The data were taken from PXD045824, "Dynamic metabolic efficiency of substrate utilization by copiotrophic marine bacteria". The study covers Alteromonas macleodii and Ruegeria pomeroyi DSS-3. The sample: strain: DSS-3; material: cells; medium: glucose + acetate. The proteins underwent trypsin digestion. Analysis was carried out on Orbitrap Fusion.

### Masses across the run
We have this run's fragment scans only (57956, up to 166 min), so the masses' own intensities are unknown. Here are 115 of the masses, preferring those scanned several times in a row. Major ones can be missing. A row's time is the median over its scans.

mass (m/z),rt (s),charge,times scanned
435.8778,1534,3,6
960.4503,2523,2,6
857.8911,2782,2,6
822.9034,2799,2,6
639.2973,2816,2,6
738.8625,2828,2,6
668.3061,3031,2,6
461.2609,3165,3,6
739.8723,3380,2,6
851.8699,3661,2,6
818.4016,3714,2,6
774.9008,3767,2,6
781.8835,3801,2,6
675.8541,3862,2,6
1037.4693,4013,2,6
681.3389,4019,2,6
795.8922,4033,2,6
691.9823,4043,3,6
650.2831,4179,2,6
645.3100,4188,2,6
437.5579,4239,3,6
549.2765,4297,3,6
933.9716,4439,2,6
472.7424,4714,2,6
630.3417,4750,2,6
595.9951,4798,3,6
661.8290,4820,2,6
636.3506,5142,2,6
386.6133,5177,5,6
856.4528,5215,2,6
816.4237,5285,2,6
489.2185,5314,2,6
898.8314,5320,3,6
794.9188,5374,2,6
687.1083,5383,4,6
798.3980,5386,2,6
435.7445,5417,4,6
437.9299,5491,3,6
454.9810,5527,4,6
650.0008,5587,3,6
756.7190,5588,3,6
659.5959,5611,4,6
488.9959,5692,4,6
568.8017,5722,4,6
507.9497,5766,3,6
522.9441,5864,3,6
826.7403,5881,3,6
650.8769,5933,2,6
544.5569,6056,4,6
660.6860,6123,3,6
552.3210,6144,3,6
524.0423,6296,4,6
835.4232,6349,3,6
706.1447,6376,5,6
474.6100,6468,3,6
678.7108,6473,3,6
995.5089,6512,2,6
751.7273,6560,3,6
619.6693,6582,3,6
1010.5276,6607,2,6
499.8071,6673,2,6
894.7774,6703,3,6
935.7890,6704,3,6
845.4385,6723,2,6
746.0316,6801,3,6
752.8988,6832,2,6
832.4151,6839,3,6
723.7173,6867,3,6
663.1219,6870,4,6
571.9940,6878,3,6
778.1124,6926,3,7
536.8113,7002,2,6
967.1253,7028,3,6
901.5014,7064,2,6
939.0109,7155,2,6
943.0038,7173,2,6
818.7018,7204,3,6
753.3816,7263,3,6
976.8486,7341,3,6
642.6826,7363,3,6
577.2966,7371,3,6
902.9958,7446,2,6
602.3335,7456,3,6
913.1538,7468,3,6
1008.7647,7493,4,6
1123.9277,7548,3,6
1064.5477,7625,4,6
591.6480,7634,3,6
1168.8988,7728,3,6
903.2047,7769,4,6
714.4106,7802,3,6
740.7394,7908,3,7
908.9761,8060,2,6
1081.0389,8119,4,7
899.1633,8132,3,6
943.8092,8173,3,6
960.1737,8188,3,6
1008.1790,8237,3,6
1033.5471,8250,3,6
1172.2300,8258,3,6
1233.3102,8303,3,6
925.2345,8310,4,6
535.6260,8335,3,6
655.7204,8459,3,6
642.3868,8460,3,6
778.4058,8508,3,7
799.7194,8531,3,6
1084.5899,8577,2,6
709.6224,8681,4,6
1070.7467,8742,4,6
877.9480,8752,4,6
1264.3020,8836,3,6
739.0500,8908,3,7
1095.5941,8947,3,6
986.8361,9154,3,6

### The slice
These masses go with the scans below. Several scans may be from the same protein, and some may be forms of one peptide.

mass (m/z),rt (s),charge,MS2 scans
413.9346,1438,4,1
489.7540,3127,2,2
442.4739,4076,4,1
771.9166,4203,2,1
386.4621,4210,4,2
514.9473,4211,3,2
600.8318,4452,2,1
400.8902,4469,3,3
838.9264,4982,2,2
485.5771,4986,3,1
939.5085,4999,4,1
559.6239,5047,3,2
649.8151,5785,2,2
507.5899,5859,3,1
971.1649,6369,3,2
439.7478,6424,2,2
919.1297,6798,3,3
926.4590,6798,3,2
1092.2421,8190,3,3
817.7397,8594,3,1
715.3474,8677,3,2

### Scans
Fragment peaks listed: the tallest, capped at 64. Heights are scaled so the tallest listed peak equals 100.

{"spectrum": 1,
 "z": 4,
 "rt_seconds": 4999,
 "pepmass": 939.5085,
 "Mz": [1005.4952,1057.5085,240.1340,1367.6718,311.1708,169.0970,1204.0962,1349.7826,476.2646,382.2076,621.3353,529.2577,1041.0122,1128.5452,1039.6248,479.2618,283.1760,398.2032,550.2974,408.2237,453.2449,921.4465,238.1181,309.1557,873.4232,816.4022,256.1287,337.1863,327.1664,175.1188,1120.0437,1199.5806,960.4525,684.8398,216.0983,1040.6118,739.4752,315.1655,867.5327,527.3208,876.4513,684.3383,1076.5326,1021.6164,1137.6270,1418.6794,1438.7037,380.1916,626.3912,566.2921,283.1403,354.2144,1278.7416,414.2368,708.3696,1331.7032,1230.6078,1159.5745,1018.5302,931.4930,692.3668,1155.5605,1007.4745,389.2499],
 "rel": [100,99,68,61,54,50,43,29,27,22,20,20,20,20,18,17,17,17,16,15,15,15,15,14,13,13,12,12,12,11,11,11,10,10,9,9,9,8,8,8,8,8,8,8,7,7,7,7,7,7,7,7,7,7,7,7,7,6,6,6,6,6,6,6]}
Match: no reliable match

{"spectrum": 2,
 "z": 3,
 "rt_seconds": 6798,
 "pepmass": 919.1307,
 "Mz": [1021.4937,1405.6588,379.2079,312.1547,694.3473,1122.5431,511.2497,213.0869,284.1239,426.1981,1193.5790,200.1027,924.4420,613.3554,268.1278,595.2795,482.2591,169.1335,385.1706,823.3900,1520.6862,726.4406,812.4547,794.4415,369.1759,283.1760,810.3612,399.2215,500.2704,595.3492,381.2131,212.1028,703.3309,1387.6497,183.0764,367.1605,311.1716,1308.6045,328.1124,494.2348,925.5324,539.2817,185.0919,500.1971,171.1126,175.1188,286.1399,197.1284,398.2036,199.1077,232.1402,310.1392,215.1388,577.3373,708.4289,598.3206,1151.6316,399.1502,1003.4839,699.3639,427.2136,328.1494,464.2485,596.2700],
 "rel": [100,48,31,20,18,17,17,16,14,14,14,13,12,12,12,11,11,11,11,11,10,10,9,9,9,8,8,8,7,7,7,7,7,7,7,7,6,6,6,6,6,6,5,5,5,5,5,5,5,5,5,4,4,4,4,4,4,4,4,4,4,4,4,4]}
Match: AQPSTLTLIGGPVDPDATPTEVTDFGR, 99%
Protein: Polyhydroxyalkanoate depolymerase, intracellular (phaZ, Q5LTW9)
Peaks accounted for: 1021.4937 y9, 1405.6588 y13, 379.2079 y3, 312.1547 PVD internal, 694.3473 y6, 1122.5431 y10, 511.2497 y9^2, 213.0869 DP internal, 284.1239 PDA internal, 1193.5790 y11, 200.1027 b2, 924.4420 y8, 613.3554 PSTLTL internal, 268.1278 PST-H2O internal, 595.2795 y5, 169.1335 PV-CO internal, 385.1706 PDAT internal, 823.3900 y7, 1520.6862 y14, 812.4547 b8, 794.4415 b8-H2O, 369.1759 GPVD internal, 399.2215 PSTL internal, 500.2704 PSTLT internal, 212.1028 GGP internal, 703.3309 y13^2, 1387.6497 y13-H2O, 183.0764 b2-NH3, 367.1605 b4-NH3, 311.1716 GGPV internal, 1308.6045 y12, 328.1124 DPD internal, 494.2348 y4, 925.5324 b9, 185.0919 PS internal, 171.1126 IG internal, 175.1188 y1, 286.1399 PST internal, 197.1284 PV internal, 199.1077 TP internal, 232.1402 y2, 310.1392 PTE-H2O internal, 215.1388 TL internal, 598.3206 b6, 399.1502 DPDA internal, 1003.4839 y9-H2O, 699.3639 b7, 328.1494 PTE internal

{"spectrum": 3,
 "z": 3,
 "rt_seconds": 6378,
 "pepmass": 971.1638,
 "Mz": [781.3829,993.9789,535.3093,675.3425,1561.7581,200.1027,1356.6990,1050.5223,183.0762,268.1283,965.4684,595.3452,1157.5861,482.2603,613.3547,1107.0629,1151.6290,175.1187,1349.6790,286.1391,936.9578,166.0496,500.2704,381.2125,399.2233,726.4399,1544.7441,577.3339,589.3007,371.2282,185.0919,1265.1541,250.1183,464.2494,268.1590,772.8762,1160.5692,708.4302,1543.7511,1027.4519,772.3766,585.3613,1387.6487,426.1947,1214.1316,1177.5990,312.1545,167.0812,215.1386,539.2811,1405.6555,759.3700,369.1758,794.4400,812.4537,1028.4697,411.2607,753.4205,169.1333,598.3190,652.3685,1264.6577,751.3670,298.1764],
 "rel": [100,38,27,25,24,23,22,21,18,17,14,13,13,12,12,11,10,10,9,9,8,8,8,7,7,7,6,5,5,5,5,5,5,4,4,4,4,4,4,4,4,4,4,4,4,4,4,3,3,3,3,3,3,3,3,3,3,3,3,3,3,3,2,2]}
Compared with scan 2, this peptide measures about 156.10 Da heavier. Recurring here: scan 2's b2, b6, b8 and y1. Moved by the same mass, divided by the ion's charge: scan 2's y3 to 535.3093 (y4 here), y9 to 1177.5990 (y10 here), y9^2 to 589.3007 (y10^2 here), y11 to 1349.6790 (y12 here), y13 to 1561.7581 (y14 here).
Match: AQPSTLTLIGGPVDPDATPTEVTDFGRR, 99%
Protein: Polyhydroxyalkanoate depolymerase, intracellular (phaZ, Q5LTW9)
Peaks accounted for: 781.3829 y14^2, 993.9789 y19^2, 535.3093 y4, 675.3425 y12^2, 1561.7581 y14, 200.1027 b2, 1356.6990 y26^2, 1050.5223 y20^2, 183.0762 b2-NH3, 268.1283 PST-H2O internal, 965.4684 y18^2, 1157.5861 y22^2, 613.3547 PSTLTL internal, 1107.0629 y21^2, 175.1187 y1, 1349.6790 y12, 286.1391 PST internal, 936.9578 y17^2, 500.2704 PSTLT internal, 399.2233 PSTL internal, 1544.7441 y14-NH3, 589.3007 y10^2, 185.0919 PS internal, 1265.1541 y24^2 13C, 268.1590 y4^2, 772.8762 y14-NH3^2, 1160.5692 y10-NH3, 1543.7511 y14-H2O, 772.3766 y14-H2O^2, 1214.1316 y23^2, 1177.5990 y10, 312.1545 PVD internal, 167.0812 PS-H2O internal, 215.1386 TL internal, 369.1758 GPVD internal, 794.4400 b8-H2O, 812.4537 b8, 598.3190 b6, 1264.6577 y24^2

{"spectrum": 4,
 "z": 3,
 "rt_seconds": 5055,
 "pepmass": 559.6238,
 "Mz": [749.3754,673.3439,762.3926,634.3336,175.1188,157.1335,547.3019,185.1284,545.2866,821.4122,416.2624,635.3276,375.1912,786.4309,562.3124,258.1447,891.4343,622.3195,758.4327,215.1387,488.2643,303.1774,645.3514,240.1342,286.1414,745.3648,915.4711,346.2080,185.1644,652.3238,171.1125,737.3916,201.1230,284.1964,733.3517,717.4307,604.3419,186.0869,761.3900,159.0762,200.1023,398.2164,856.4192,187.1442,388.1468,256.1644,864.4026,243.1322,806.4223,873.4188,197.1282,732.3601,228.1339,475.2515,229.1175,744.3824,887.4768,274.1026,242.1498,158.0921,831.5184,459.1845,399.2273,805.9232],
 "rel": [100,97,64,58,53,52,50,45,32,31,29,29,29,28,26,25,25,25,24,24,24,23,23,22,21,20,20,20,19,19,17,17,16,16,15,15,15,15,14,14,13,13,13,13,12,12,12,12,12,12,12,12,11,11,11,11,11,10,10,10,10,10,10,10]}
Match: RVTMGQLEQSMIQR, 99%
Protein: Polyhydroxyalkanoate depolymerase, intracellular (phaZ, Q5LTW9)
Peaks accounted for: 673.3439 b6, 762.3926 y6, 634.3336 y5, 175.1188 y1, 547.3019 y4, 545.2866 b5, 416.2624 y3, 786.4309 b7, 891.4343 y7, 758.4327 a7, 488.2643 b4, 303.1774 y2, 645.3514 a6, 745.3648 y6-NH3, 915.4711 b8, 873.4188 y7-H2O, 744.3824 y6-H2O, 887.4768 a8, 158.0921 y1-NH3
Another precursor seems to contribute: ALVASDANIAQFEAQK (3+, m/z 559.29): 185.1284 b2, 284.1964 b3, 346.2080 y3, 475.2515 y4, 622.3195 y5, 821.4122 y7

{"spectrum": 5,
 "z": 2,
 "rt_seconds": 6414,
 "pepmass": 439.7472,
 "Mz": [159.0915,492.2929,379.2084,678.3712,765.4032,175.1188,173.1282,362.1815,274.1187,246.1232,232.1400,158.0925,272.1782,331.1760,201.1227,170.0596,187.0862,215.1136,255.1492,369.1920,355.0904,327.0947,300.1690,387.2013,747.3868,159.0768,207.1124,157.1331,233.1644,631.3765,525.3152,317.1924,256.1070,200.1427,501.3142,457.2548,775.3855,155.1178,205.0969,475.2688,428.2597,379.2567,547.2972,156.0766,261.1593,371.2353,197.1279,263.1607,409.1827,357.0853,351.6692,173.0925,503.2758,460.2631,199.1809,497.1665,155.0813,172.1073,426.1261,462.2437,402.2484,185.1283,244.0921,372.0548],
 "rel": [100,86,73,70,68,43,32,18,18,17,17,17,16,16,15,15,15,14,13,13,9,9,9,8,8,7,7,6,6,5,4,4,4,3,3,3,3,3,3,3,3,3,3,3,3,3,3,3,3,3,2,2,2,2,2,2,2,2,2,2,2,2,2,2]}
Match: LSWLFGR, 99%
Protein: Uncharacterized protein (SPO1097, Q5LUF7)
Peaks accounted for: 159.0915 Imm-W, 492.2929 y4, 379.2084 y3, 678.3712 y5, 765.4032 y6, 175.1188 y1, 173.1282 a2, 362.1815 y3-NH3, 274.1187 SW internal, 246.1232 SW-CO internal, 232.1400 y2, 158.0925 y1-NH3, 331.1760 y5-NH3^2, 201.1227 b2, 215.1136 y2-NH3, 369.1920 b3-H2O, 300.1690 WL internal, 387.2013 b3, 747.3868 y6-H2O, 233.1644 LF-CO internal, 256.1070 SW-H2O internal, 205.0969 FG internal, 475.2688 y4-NH3, 261.1593 LF internal

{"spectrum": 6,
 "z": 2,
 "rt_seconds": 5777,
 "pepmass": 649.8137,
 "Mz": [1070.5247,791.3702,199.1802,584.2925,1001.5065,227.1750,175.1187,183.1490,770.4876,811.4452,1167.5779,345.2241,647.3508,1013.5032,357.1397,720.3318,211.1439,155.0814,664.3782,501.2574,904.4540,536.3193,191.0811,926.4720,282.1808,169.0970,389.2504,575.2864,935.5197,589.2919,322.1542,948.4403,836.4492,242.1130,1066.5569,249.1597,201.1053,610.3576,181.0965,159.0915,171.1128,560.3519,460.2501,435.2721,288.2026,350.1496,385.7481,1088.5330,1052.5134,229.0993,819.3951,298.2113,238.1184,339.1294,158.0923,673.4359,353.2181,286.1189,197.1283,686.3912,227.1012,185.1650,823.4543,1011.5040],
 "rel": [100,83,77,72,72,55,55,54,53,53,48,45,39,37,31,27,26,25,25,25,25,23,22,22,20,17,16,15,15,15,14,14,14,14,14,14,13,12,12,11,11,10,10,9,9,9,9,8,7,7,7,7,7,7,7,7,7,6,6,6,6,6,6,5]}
Match: MPGSDFQFTIR, 99%
Protein: Uncharacterized protein (SPO1097, Q5LUF7)
Peaks accounted for: 1070.5247 y9, 584.2925 y10^2, 175.1187 y1, 811.4452 y6, 1167.5779 y10, 647.3508 y5-NH3, 1013.5032 y8, 357.1397 PGSD internal, 664.3782 y5, 536.3193 y4, 926.4720 y7, 389.2504 y3, 575.2864 y10-H2O^2, 242.1130 PGS internal, 201.1053 a2, 288.2026 y2, 1052.5134 y9-H2O, 229.0993 b2, 158.0923 y1-NH3, 286.1189 b3
Another precursor seems to contribute: LIAPIAMEDGLR (2+, m/z 649.86): 227.1750 b2, 298.2113 b3, 345.2241 y3, 460.2501 y4, 589.2919 y5, 720.3318 y6, 791.3702 y7, 904.4540 y8, 1001.5065 y9

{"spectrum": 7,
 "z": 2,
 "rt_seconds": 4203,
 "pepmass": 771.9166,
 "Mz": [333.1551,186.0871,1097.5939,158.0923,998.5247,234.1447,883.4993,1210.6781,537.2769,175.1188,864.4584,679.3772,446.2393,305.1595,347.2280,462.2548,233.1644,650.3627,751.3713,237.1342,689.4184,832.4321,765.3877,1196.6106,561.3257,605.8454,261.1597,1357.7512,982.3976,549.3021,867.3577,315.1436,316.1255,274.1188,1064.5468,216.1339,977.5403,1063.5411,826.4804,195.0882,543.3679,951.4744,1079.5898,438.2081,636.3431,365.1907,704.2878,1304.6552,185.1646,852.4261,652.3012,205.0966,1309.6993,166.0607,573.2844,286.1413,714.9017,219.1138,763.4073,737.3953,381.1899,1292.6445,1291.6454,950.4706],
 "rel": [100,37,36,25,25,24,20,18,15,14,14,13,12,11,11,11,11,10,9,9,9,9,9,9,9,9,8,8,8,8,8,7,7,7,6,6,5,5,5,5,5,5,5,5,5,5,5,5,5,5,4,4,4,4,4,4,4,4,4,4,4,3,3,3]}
Match: NAFIVDGHKVDISK, 99%
Protein: Polyhydroxyalkanoate depolymerase, intracellular (phaZ, Q5LTW9)
Peaks accounted for: 333.1551 b3, 186.0871 b2, 1097.5939 y10, 158.0923 a2, 998.5247 y9, 234.1447 y2, 883.4993 y8, 1210.6781 y11, 679.3772 y12^2, 446.2393 b4, 305.1595 a3, 347.2280 y3, 462.2548 y4, 233.1644 FI-CO internal, 689.4184 y6, 1196.6106 b11, 561.3257 y5, 605.8454 y11^2, 261.1597 FI internal, 1357.7512 y12, 549.3021 y10^2, 315.1436 b3-H2O, 316.1255 b3-NH3, 1064.5468 b10-NH3, 216.1339 y2-H2O, 826.4804 y7, 195.0882 GH internal, 1079.5898 y10-H2O, 438.2081 DGHK internal, 1309.6993 b12, 714.9017 y13^2, 219.1138 AF internal, 763.4073 precursor-NH3^2

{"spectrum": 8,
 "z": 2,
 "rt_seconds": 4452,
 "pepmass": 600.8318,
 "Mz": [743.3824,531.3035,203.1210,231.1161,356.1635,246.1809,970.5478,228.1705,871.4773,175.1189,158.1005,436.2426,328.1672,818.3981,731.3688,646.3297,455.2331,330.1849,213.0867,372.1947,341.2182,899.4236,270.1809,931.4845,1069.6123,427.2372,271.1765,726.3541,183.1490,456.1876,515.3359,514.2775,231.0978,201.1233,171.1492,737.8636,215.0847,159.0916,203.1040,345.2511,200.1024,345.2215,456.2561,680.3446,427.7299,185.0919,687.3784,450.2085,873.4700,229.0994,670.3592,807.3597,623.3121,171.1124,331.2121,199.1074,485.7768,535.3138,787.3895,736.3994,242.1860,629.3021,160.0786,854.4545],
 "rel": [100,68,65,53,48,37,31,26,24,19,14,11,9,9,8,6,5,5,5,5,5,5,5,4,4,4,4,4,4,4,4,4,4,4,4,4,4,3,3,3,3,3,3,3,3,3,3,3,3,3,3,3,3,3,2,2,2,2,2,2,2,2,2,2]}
Match: MVVKPDWGIR, 99%
Protein: Polyhydroxyalkanoate depolymerase, intracellular (phaZ, Q5LTW9)
Peaks accounted for: 743.3824 y6, 531.3035 y4, 203.1210 a2, 231.1161 b2, 970.5478 y8, 228.1705 VK internal, 871.4773 y7, 175.1189 y1, 436.2426 y7^2, 646.3297 y5, 330.1849 b3, 213.0867 PD internal, 372.1947 y6^2, 1069.6123 y9, 427.2372 y7-H2O^2, 271.1765 y2-NH3, 726.3541 y6-NH3, 456.1876 PDWG internal, 514.2775 y4-NH3, 159.0916 Imm-W, 345.2215 y3, 427.7299 y7-NH3^2, 185.0919 PD-CO internal, 670.3592 b6, 171.1124 GI internal, 485.7768 y8^2, 535.3138 y9^2, 629.3021 y5-NH3, 854.4545 y7-NH3

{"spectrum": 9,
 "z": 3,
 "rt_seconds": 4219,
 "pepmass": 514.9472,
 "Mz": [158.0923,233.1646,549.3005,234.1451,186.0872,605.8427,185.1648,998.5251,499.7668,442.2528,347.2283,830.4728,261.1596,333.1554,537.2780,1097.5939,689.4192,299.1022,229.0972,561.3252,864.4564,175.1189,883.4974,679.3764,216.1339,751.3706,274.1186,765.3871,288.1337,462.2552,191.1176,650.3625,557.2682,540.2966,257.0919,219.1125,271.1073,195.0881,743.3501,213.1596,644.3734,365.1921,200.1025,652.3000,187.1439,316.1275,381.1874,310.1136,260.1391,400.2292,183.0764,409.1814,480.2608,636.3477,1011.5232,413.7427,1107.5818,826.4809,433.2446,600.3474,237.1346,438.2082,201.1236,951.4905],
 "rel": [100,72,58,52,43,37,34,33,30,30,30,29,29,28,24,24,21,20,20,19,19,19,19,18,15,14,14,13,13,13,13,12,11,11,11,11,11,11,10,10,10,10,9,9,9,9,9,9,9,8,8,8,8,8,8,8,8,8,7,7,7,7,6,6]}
The same neutral mass as scan 7, at another charge and at about the same time. The peaks in common include scan 7's y6, y7, y8, y9, y10, y10^2, y11^2 and y12^2.
Match: NAFIVDGHKVDISK, 99%
Protein: Polyhydroxyalkanoate depolymerase, intracellular (phaZ, Q5LTW9)
Peaks accounted for: 158.0923 a2, 233.1646 FI-CO internal, 549.3005 y10^2, 234.1451 y2, 186.0872 b2, 605.8427 y11^2, 185.1648 IV-CO internal, 998.5251 y9, 499.7668 y9^2, 442.2528 y8^2, 347.2283 y3, 261.1596 FI internal, 333.1554 b3, 1097.5939 y10, 689.4192 y6, 561.3252 y5, 883.4974 y8, 679.3764 y12^2, 216.1339 y2-H2O, 462.2552 y4, 191.1176 AF-CO internal, 540.2966 y10-H2O^2, 219.1125 AF internal, 195.0881 GH internal, 213.1596 IV internal, 316.1275 b3-NH3, 310.1136 DGH internal, 409.1814 VDGH internal, 413.7427 y7^2, 826.4809 y7, 433.2446 y8-H2O^2, 438.2082 DGHK internal, 201.1236 IS internal

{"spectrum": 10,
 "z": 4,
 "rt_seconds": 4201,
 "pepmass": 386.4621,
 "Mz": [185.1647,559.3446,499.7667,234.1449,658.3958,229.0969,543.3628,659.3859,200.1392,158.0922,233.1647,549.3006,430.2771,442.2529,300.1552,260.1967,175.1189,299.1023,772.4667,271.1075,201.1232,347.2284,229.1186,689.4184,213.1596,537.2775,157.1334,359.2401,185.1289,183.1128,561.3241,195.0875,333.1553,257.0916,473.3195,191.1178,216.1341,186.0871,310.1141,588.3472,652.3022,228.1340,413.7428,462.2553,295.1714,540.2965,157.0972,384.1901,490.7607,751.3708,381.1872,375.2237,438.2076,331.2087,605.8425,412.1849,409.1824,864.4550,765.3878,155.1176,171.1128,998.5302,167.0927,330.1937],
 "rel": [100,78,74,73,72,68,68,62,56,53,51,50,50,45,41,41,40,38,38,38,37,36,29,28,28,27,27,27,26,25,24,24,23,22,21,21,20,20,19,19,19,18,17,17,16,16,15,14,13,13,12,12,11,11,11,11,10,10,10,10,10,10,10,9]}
The same neutral mass as scan 9, in a different charge state and at about the same time. The peaks in common include scan 9's y5, y6, y7^2, y8^2, y9, y9^2, y10^2 and y11^2.
Match: NAFIVDGHKVDISK, 99%
Protein: Polyhydroxyalkanoate depolymerase, intracellular (phaZ, Q5LTW9)
Peaks accounted for: 499.7667 y9^2, 234.1449 y2, 158.0922 a2, 549.3006 y10^2, 442.2529 y8^2, 347.2284 y3, 689.4184 y6, 561.3241 y5, 333.1553 b3, 216.1341 y2-H2O, 186.0871 b2, 310.1141 DGH internal, 413.7428 y7^2, 462.2553 y4, 295.1714 y8^3, 540.2965 y10-H2O^2, 490.7607 y9-H2O^2, 438.2076 DGHK internal, 605.8425 y11^2, 409.1824 VDGH internal, 998.5302 y9

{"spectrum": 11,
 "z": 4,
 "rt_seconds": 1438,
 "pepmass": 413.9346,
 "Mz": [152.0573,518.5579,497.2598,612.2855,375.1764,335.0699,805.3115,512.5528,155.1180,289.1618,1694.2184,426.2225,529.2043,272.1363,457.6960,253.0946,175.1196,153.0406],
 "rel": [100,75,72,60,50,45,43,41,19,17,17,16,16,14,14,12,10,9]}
Match: VMRDEASDHDAHNR, 99%
Protein: Polyhydroxyalkanoate depolymerase, intracellular (phaZ, Q5LTW9)
Peaks accounted for: 518.5579 y13^3, 497.2598 y4, 612.2855 y5, 375.1764 y6^2, 289.1618 y2, 426.2225 y3, 272.1363 y2-NH3, 253.0946 DH internal, 175.1196 y1

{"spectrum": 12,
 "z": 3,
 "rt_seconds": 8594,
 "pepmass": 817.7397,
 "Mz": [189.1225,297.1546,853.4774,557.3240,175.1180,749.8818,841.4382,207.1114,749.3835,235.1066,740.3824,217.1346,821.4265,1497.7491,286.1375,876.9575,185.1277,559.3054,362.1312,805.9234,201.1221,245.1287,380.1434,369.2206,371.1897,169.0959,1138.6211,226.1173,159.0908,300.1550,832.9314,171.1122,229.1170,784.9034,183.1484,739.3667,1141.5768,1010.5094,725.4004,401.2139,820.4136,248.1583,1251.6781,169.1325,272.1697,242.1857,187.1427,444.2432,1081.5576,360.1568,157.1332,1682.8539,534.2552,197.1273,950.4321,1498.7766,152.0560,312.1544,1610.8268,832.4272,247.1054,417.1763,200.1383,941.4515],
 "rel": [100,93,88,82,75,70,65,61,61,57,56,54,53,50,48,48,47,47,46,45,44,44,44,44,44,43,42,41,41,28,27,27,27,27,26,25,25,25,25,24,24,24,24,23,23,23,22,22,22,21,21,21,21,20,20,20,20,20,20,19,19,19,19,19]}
Match: IKLSDPAQLDGLMDLAAYTDMIG, 90%
Protein: Glycine cleavage system H protein (gcvH-2, Q5LLG9)
Peaks accounted for: 189.1225 y2, 297.1546 PAQ internal, 853.4774 b8, 557.3240 b5, 749.8818 b14^2 13C, 841.4382 b16^2, 749.3835 b14^2, 740.3824 b14-H2O^2, 1497.7491 b14, 286.1375 LDG internal, 876.9575 b17^2, 362.1312 YTD-H2O internal, 805.9234 b15^2, 380.1434 YTD internal, 371.1897 DLAA internal, 1138.6211 b11, 300.1550 DLA internal, 832.9314 b16-NH3^2, 171.1122 y2-H2O, 1251.6781 b12, 169.1325 b3-H2O^2, 242.1857 b2, 444.2432 KLSD internal, 360.1568 LMD internal, 1610.8268 b15, 832.4272 b16-H2O^2, 417.1763 y4-H2O

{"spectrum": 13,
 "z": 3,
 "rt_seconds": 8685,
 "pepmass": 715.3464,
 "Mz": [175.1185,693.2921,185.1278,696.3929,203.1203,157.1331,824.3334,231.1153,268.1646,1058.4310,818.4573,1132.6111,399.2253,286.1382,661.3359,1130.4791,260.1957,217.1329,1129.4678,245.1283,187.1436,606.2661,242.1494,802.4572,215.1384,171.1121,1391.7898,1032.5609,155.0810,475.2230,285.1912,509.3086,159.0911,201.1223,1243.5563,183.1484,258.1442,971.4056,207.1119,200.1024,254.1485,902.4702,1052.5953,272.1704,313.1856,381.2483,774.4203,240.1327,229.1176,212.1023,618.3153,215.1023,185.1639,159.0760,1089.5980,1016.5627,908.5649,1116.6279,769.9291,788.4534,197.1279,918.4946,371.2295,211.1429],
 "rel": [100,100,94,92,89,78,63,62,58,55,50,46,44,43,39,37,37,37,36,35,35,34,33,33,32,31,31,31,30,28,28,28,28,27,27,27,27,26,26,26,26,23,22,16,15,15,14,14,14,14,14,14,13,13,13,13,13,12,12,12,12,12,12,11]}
Match: MVYPGLLQLASFMSMNADR, 99%
Protein: Polyhydroxyalkanoate depolymerase, intracellular (phaZ, Q5LTW9)
Peaks accounted for: 175.1185 y1, 693.2921 y6, 203.1203 a2, 824.3334 y7, 231.1153 b2, 268.1646 PGL internal, 1058.4310 y9, 661.3359 b6, 1130.4791 y10 13C, 1129.4678 y10, 606.2661 y5, 475.2230 y4, 509.3086 PGLLQ internal, 971.4056 y8, 902.4702 b8, 313.1856 QLA internal, 381.2483 PGLL internal, 774.4203 b7

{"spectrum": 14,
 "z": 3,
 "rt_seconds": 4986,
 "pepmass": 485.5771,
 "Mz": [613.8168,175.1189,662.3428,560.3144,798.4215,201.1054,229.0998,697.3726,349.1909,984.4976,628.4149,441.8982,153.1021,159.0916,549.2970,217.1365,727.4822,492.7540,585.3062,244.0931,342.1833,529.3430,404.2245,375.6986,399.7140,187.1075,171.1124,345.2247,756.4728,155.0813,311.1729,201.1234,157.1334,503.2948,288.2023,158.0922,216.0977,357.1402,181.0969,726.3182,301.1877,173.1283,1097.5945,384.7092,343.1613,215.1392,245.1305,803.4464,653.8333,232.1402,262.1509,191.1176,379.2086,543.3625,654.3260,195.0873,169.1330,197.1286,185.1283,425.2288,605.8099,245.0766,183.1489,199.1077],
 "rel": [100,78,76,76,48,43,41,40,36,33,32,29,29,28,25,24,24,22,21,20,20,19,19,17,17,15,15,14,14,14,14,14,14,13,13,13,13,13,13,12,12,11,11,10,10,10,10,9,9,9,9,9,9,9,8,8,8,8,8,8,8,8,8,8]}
Compared with scan 6, the neutral mass is about 156.10 Da heavier. Recurring here: scan 6's b2 and y1. Moved by the same mass, divided by the ion's charge: scan 6's y10^2 to 662.3428 (y11^2 here).
Match: MPGSDFQFTIRR, 70%
Protein: Uncharacterized protein (SPO1097, Q5LUF7), if the peptide is right
Peaks accounted for: 613.8168 y10^2, 175.1189 y1, 662.3428 y11^2, 201.1054 a2, 229.0998 b2, 441.8982 y11^3, 585.3062 y9^2, 158.0922 y1-NH3, 357.1402 PGSD internal, 803.4464 y6-NH3, 653.8333 y11-NH3^2

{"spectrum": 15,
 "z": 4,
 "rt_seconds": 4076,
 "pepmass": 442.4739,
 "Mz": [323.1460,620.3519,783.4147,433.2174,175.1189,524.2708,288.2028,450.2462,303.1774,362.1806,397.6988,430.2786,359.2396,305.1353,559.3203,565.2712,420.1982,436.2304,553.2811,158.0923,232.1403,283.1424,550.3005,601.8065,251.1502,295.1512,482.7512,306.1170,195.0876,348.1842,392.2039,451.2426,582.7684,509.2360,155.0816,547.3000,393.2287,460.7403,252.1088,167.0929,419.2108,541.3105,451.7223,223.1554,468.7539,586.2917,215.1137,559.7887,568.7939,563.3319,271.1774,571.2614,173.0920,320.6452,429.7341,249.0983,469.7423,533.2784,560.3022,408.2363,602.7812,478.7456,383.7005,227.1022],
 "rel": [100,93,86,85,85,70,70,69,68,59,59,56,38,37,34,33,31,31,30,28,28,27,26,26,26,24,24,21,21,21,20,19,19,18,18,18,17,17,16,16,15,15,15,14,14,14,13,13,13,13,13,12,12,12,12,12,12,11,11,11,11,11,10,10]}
Match: ANHLEPGAGHYGIFAGR, 99%
Protein: Polyhydroxyalkanoate depolymerase, intracellular (phaZ, Q5LTW9)
Peaks accounted for: 323.1460 b3, 620.3519 y6, 783.4147 y7, 433.2174 y4-NH3, 175.1189 y1, 450.2462 y4, 303.1774 y3, 305.1353 b3-H2O, 565.2712 b5, 420.1982 PGAGH internal, 436.2304 b4, 553.2811 y11^2, 158.0923 a2, 232.1403 y2, 283.1424 b5^2, 601.8065 y12^2, 251.1502 HL internal, 295.1512 a3, 306.1170 b3-NH3, 195.0876 GH internal, 155.0816 PG internal, 460.7403 y8^2, 252.1088 NH internal, 167.0929 GH-CO internal, 223.1554 HL-CO internal, 215.1137 y2-NH3, 563.3319 y5, 408.2363 a4, 602.7812 b12^2, 383.7005 y7-NH3^2, 227.1022 EP internal

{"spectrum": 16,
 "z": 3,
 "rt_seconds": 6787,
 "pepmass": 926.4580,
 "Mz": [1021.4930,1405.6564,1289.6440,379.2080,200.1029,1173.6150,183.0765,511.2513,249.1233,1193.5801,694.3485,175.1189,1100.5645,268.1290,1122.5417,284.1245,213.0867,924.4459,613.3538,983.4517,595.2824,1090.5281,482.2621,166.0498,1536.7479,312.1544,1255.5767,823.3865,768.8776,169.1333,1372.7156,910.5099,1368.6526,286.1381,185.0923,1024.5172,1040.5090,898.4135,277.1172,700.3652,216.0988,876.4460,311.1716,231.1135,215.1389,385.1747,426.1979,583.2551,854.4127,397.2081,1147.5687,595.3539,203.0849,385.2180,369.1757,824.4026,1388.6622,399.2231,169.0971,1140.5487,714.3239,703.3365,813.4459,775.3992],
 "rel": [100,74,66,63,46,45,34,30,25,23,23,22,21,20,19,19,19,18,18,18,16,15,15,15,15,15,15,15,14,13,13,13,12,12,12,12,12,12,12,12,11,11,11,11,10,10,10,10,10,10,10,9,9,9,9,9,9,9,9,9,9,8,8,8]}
Against scan 2, the neutral mass is about 21.98 Da heavier. Recurring here: that scan's y7, y8, y9, y9^2, y10, y11, y13 and y13^2.
Match: AQPSTLTLIGGPVDPDATPTEVTDFGR, carrying a sodium ion in place of a proton (+21.982 Da) at an undetermined site, 90%
Protein: Polyhydroxyalkanoate depolymerase, intracellular (phaZ, Q5LTW9)
Peaks accounted for: 1021.4930 y9, 1405.6564 y13, 1289.6440 y25^2, 379.2080 y3, 200.1029 b2, 183.0765 b2-NH3, 511.2513 y9^2, 1193.5801 y11, 694.3485 y6, 175.1189 y1, 268.1290 PST-H2O internal, 1122.5417 y10, 284.1245 PDA internal, 213.0867 PD internal, 924.4459 y8, 613.3538 PSTLTL internal, 983.4517 y19^2, 595.2824 y5, 1090.5281 y21^2, 823.3865 y7, 1372.7156 b14, 286.1381 PST internal, 185.0923 PS internal, 898.4135 y17^2, 311.1716 GGPV internal, 215.1389 TL internal, 385.1747 PDAT internal, 399.2231 PSTL internal, 703.3365 y13^2

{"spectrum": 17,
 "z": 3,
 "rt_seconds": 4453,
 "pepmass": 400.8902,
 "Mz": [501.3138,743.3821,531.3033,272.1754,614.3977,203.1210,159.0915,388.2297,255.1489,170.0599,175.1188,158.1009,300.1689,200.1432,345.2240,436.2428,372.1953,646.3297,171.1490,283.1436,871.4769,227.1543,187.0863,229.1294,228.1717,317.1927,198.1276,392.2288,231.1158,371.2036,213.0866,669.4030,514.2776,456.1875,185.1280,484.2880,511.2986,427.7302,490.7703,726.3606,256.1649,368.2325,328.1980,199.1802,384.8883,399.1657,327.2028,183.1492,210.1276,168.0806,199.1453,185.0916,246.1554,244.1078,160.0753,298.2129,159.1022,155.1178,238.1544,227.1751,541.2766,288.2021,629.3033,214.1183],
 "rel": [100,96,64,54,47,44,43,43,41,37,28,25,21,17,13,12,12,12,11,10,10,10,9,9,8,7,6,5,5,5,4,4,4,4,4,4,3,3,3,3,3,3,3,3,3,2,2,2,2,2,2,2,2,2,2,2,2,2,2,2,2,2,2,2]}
Same neutral mass as scan 8, in a different charge state and at about the same time. Recurring here: that scan's y1, y3, y4, y5, y6, y6^2, y7 and y7^2.
Match: MVVKPDWGIR, 99%
Protein: Polyhydroxyalkanoate depolymerase, intracellular (phaZ, Q5LTW9)
Peaks accounted for: 743.3821 y6, 531.3033 y4, 203.1210 a2, 159.0915 Imm-W, 175.1188 y1, 345.2240 y3, 436.2428 y7^2, 372.1953 y6^2, 646.3297 y5, 871.4769 y7, 231.1158 b2, 514.2776 y4-NH3, 456.1875 PDWG internal, 427.7302 y7-NH3^2, 726.3606 y6-NH3, 328.1980 y3-NH3, 399.1657 PDW internal, 288.2021 y2, 629.3033 y5-NH3
Another precursor seems to contribute: WLIAAAR (2+, m/z 400.74): 246.1554 y2, 300.1689 b2, 317.1927 y3, 388.2297 y4, 484.2880 b4, 501.3138 y5, 614.3977 y6

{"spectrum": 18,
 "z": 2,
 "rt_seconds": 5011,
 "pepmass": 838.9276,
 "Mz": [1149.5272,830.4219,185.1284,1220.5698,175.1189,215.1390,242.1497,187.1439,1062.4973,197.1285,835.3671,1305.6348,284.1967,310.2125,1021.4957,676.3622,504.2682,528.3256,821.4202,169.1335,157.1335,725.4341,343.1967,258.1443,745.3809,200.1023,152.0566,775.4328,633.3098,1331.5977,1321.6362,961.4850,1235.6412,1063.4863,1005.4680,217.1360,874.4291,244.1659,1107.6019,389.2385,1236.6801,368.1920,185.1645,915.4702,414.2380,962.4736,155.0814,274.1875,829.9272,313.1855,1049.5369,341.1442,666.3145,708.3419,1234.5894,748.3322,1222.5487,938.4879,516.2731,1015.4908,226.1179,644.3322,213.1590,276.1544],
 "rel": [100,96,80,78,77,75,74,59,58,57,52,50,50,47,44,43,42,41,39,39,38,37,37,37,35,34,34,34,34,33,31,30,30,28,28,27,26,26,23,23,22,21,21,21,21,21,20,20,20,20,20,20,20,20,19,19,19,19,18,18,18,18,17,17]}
Match: ITIQASGGLSDEDIEK via the M+1 peak, 90%
Protein: Chaperone protein DnaK (dnaK, Q5LWJ6)
Peaks accounted for: 1149.5272 y11, 1220.5698 y12, 215.1390 b2, 187.1439 a2, 1062.4973 y10, 197.1285 b2-H2O, 835.3671 y7, 310.2125 b3-H2O, 504.2682 y4, 343.1967 TIQ internal, 258.1443 y2-H2O, 633.3098 y5, 1331.5977 y13-NH3, 1005.4680 y9, 389.2385 y3, 414.2380 TIQA internal, 313.1855 IQA internal, 748.3322 y6, 276.1544 y2

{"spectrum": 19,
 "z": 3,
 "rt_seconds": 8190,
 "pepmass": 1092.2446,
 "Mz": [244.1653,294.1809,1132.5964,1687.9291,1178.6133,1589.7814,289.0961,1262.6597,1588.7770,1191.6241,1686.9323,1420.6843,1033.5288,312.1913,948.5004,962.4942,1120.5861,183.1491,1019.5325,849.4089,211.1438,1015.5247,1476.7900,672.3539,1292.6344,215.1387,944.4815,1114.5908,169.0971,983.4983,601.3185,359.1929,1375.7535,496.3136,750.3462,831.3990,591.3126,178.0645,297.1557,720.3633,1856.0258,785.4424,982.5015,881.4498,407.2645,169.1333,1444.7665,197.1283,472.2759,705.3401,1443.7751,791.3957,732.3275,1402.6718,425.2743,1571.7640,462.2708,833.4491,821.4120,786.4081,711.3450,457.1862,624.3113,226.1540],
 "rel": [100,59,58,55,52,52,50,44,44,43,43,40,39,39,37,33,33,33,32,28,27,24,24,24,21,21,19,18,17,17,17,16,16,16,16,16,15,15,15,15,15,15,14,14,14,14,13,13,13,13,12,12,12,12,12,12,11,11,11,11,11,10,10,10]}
Match: ELGPDTHVIAVC[+57.0215]QPAPLTLAATAYLAELDPK, 90%
Protein: Polyhydroxyalkanoate depolymerase, intracellular (phaZ, Q5LTW9)
Peaks accounted for: 244.1653 y2, 294.1809 PLT-H2O internal, 1132.5964 b11, 1687.9291 y16 13C, 1589.7814 b15 13C, 289.0961 C[+57.0215]Q internal, 1262.6597 y12, 1588.7770 b15, 1191.6241 y11, 1686.9323 y16, 1420.6843 b13, 1033.5288 b10, 312.1913 PLT internal, 948.5004 y8, 962.4942 b9, 1120.5861 y10, 183.1491 PL-CO internal, 1019.5325 y9, 849.4089 b8, 211.1438 PL internal, 1015.5247 b10-H2O, 1476.7900 y14, 672.3539 y6, 1292.6344 b12, 215.1387 a2, 944.4815 b9-H2O, 1114.5908 b11-H2O, 169.0971 PA internal, 601.3185 y5, 359.1929 y3, 1375.7535 y13, 496.3136 PLTLA internal, 750.3462 b7, 831.3990 b8-H2O, 297.1557 QPA internal, 785.4424 y7, 472.2759 y4, 732.3275 b7-H2O, 1402.6718 b13-H2O, 425.2743 PLTL internal, 1571.7640 b15-NH3, 821.4120 a8, 457.1862 C[+57.0215]QPA internal, 226.1540 y2-H2O

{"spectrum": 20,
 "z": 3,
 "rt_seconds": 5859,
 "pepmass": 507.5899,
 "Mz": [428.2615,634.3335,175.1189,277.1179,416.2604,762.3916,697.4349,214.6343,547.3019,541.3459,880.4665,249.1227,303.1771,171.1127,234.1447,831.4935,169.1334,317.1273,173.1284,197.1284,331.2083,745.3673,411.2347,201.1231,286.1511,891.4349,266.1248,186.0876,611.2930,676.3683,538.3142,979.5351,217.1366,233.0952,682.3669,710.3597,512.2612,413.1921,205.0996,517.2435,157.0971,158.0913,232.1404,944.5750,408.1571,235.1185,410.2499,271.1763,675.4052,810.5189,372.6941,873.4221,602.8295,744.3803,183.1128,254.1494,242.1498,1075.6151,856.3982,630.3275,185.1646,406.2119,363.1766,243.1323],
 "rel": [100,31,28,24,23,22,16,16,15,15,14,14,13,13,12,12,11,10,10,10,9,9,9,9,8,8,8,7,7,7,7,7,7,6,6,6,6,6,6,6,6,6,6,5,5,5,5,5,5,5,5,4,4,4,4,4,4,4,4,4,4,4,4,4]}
Against scan 4, this peptide measures about 156.10 Da lighter. Recurring here: scan 4's y1, y2, y3, y4, y5, y6 and y7. Shifted by that mass: scan 4's b6 to 517.2435 (b5 here), b7 to 630.3275 (b6 here).
Match: VTMGQLEQSMIQR, 99%
Protein: Polyhydroxyalkanoate depolymerase, intracellular (phaZ, Q5LTW9)
Peaks accounted for: 634.3335 y5, 175.1189 y1, 416.2604 y3, 762.3916 y6, 547.3019 y4, 303.1771 y2, 317.1273 MGQ internal, 173.1284 a2, 745.3673 y6-NH3, 201.1231 b2, 286.1511 y2-NH3, 891.4349 y7, 517.2435 b5, 158.0913 y1-NH3, 372.6941 y6-H2O^2, 873.4221 y7-H2O, 744.3803 y6-H2O, 183.1128 b2-H2O, 630.3275 b6
Another precursor seems to contribute: TPHQFVLGVIPVGR (3+, m/z 507.30): 232.1404 y2, 331.2083 y3, 428.2615 y4, 541.3459 y5, 611.2930 b5, 697.4349 y7, 710.3597 b6, 810.5189 y8, 880.4665 b8, 979.5351 b9

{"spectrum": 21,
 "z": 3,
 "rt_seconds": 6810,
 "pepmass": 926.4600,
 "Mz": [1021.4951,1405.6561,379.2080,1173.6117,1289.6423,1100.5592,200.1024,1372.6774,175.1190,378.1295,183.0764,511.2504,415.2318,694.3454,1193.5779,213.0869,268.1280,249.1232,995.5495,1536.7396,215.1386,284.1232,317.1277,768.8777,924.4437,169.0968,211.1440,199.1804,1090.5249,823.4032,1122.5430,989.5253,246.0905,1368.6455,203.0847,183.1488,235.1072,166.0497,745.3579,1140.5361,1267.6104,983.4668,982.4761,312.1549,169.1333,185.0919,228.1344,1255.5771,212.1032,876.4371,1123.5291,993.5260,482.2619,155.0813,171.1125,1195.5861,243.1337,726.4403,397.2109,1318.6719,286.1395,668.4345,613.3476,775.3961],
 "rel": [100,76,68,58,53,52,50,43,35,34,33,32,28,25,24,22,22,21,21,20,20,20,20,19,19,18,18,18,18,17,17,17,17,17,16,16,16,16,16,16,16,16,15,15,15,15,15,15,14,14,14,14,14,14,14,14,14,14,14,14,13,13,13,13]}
Match: AQPSTLTLIGGPVDPDATPTEVTDFGR + a sodium ion in place of a proton (+21.982 Da) (site open), 40%
Protein: Polyhydroxyalkanoate depolymerase, intracellular (phaZ, Q5LTW9), if the peptide is right
Peaks accounted for: 1021.4951 y9, 1405.6561 y13, 379.2080 y3, 1289.6423 y25^2, 200.1024 b2, 175.1190 y1, 183.0764 b2-NH3, 511.2504 y9^2, 694.3454 y6, 1193.5779 y11, 268.1280 PST-H2O internal, 284.1232 PDA internal, 924.4437 y8, 1090.5249 y21^2, 823.4032 y7, 1122.5430 y10, 983.4668 y19^2, 228.1344 IGG internal, 212.1032 GGP internal, 286.1395 PST internal

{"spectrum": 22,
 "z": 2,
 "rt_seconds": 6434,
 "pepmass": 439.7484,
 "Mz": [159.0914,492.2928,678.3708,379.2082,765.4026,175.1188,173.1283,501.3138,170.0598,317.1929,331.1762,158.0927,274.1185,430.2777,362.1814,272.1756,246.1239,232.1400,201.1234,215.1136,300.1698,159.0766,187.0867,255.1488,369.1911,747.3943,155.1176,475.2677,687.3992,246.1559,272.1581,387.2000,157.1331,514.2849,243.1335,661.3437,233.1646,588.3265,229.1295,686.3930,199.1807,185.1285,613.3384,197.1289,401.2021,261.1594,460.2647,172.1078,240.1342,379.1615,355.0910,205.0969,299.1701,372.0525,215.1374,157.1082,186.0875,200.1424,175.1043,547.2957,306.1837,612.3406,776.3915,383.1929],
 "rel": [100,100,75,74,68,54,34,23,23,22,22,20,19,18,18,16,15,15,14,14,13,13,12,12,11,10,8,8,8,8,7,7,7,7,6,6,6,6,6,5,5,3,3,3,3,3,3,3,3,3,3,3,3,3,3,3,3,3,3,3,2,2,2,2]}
The same precursor as scan 5 and at about the same time. Shared peaks include that scan's b2, b3, y1, y2, y3, y4, y5 and y6.
Match: LSWLFGR, 99%
Protein: Uncharacterized protein (SPO1097, Q5LUF7)
Peaks accounted for: 159.0914 Imm-W, 492.2928 y4, 678.3708 y5, 379.2082 y3, 765.4026 y6, 175.1188 y1, 173.1283 a2, 331.1762 y5-NH3^2, 158.0927 y1-NH3, 274.1185 SW internal, 362.1814 y3-NH3, 272.1756 WL-CO internal, 246.1239 SW-CO internal, 232.1400 y2, 201.1234 b2, 215.1136 y2-NH3, 300.1698 WL internal, 369.1911 b3-H2O, 747.3943 y6-H2O, 475.2677 y4-NH3, 387.2000 b3, 661.3437 y5-NH3, 233.1646 LF-CO internal, 261.1594 LF internal, 205.0969 FG internal, 157.1082 y1-H2O
Another precursor seems to contribute: TGLIELGQALAAR (3+, m/z 438.26): 159.0766 b2, 246.1559 y2, 272.1581 b3, 317.1929 y3, 430.2777 y4, 501.3138 y5, 514.2849 b5, 686.3930 y7

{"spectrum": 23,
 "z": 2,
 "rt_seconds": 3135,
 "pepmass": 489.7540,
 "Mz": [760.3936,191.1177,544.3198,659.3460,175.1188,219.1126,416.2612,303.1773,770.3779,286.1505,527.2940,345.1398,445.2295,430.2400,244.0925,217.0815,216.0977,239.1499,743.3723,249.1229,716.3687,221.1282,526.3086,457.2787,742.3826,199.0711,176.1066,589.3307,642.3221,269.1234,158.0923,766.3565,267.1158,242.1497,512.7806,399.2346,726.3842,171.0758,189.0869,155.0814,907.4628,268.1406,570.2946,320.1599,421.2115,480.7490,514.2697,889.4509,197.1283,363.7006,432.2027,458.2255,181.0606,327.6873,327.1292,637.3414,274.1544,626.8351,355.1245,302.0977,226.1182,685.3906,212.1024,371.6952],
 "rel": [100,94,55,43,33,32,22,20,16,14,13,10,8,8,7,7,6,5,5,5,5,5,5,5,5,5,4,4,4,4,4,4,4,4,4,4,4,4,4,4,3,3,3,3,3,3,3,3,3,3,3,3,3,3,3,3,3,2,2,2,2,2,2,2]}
Match: AFTDQIQR, 99%
Protein: Polyhydroxyalkanoate depolymerase, intracellular (phaZ, Q5LTW9)
Peaks accounted for: 760.3936 y6, 191.1177 a2, 544.3198 y4, 659.3460 y5, 175.1188 y1, 219.1126 b2, 416.2612 y3, 303.1773 y2, 286.1505 y2-NH3, 527.2940 y4-NH3, 345.1398 TDQ internal, 445.2295 y7-H2O^2, 244.0925 DQ internal, 217.0815 TD internal, 216.0977 DQ-CO internal, 743.3723 y6-NH3, 249.1229 FT internal, 221.1282 FT-CO internal, 526.3086 y4-H2O, 742.3826 y6-H2O, 199.0711 TD-H2O internal, 642.3221 y5-NH3, 158.0923 y1-NH3, 242.1497 QI internal, 399.2346 y3-NH3, 189.0869 TD-CO internal, 907.4628 y7, 320.1599 b3, 480.7490 precursor-H2O^2, 889.4509 y7-H2O, 458.2255 TDQI internal, 327.1292 TDQ-H2O internal, 371.6952 y6-H2O^2

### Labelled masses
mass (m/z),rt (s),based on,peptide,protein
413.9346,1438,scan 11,VMRDEASDHDAHNR,phaZ
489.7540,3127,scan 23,AFTDQIQR,phaZ
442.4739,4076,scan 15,ANHLEPGAGHYGIFAGR,phaZ
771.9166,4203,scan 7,NAFIVDGHKVDISK,phaZ
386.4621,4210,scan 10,NAFIVDGHKVDISK,phaZ
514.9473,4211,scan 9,NAFIVDGHKVDISK,phaZ
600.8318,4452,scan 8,MVVKPDWGIR,phaZ
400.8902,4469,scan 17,MVVKPDWGIR,phaZ
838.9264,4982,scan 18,ITIQASGGLSDEDIEK via the M+1 peak,dnaK
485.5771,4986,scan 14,MPGSDFQFTIRR (uncertain),"Uncharacterized protein (Q5LUF7), if the peptide is right"
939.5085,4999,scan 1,unknown,-
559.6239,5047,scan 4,RVTMGQLEQSMIQR,phaZ
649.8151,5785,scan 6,MPGSDFQFTIR,Uncharacterized protein (Q5LUF7)
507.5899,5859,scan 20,VTMGQLEQSMIQR,phaZ
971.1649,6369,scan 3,AQPSTLTLIGGPVDPDATPTEVTDFGRR,phaZ
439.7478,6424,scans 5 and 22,LSWLFGR,Uncharacterized protein (Q5LUF7)
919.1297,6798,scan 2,AQPSTLTLIGGPVDPDATPTEVTDFGR,phaZ
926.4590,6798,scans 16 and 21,AQPSTLTLIGGPVDPDATPTEVTDFGR + a sodium ion in place of a proton (+21.982 Da) (site open),phaZ
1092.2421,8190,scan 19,ELGPDTHVIAVC[+57.0215]QPAPLTLAATAYLAELDPK,phaZ
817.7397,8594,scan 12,IKLSDPAQLDGLMDLAAYTDMIG,gcvH-2
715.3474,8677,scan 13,MVYPGLLQLASFMSMNADR,phaZ

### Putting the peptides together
- Scans 2, 3, 4, 7, 8, 9, 10, 11, 13, 15, 16, 17, 19, 20 and 23: 11 peptides of Polyhydroxyalkanoate depolymerase, intracellular (phaZ, Q5LTW9). These scans cover residues 58-67, 167-238, 249-267, 271-292, 324-337 and 375-391 of its 424 residues. Scan 21 may belong here too.
- Scans 5, 6 and 22: 2 peptides of Uncharacterized protein (SPO1097, Q5LUF7). These scans cover residues 11-21 and 74-80 of its 119 residues. Scan 14 may belong here too.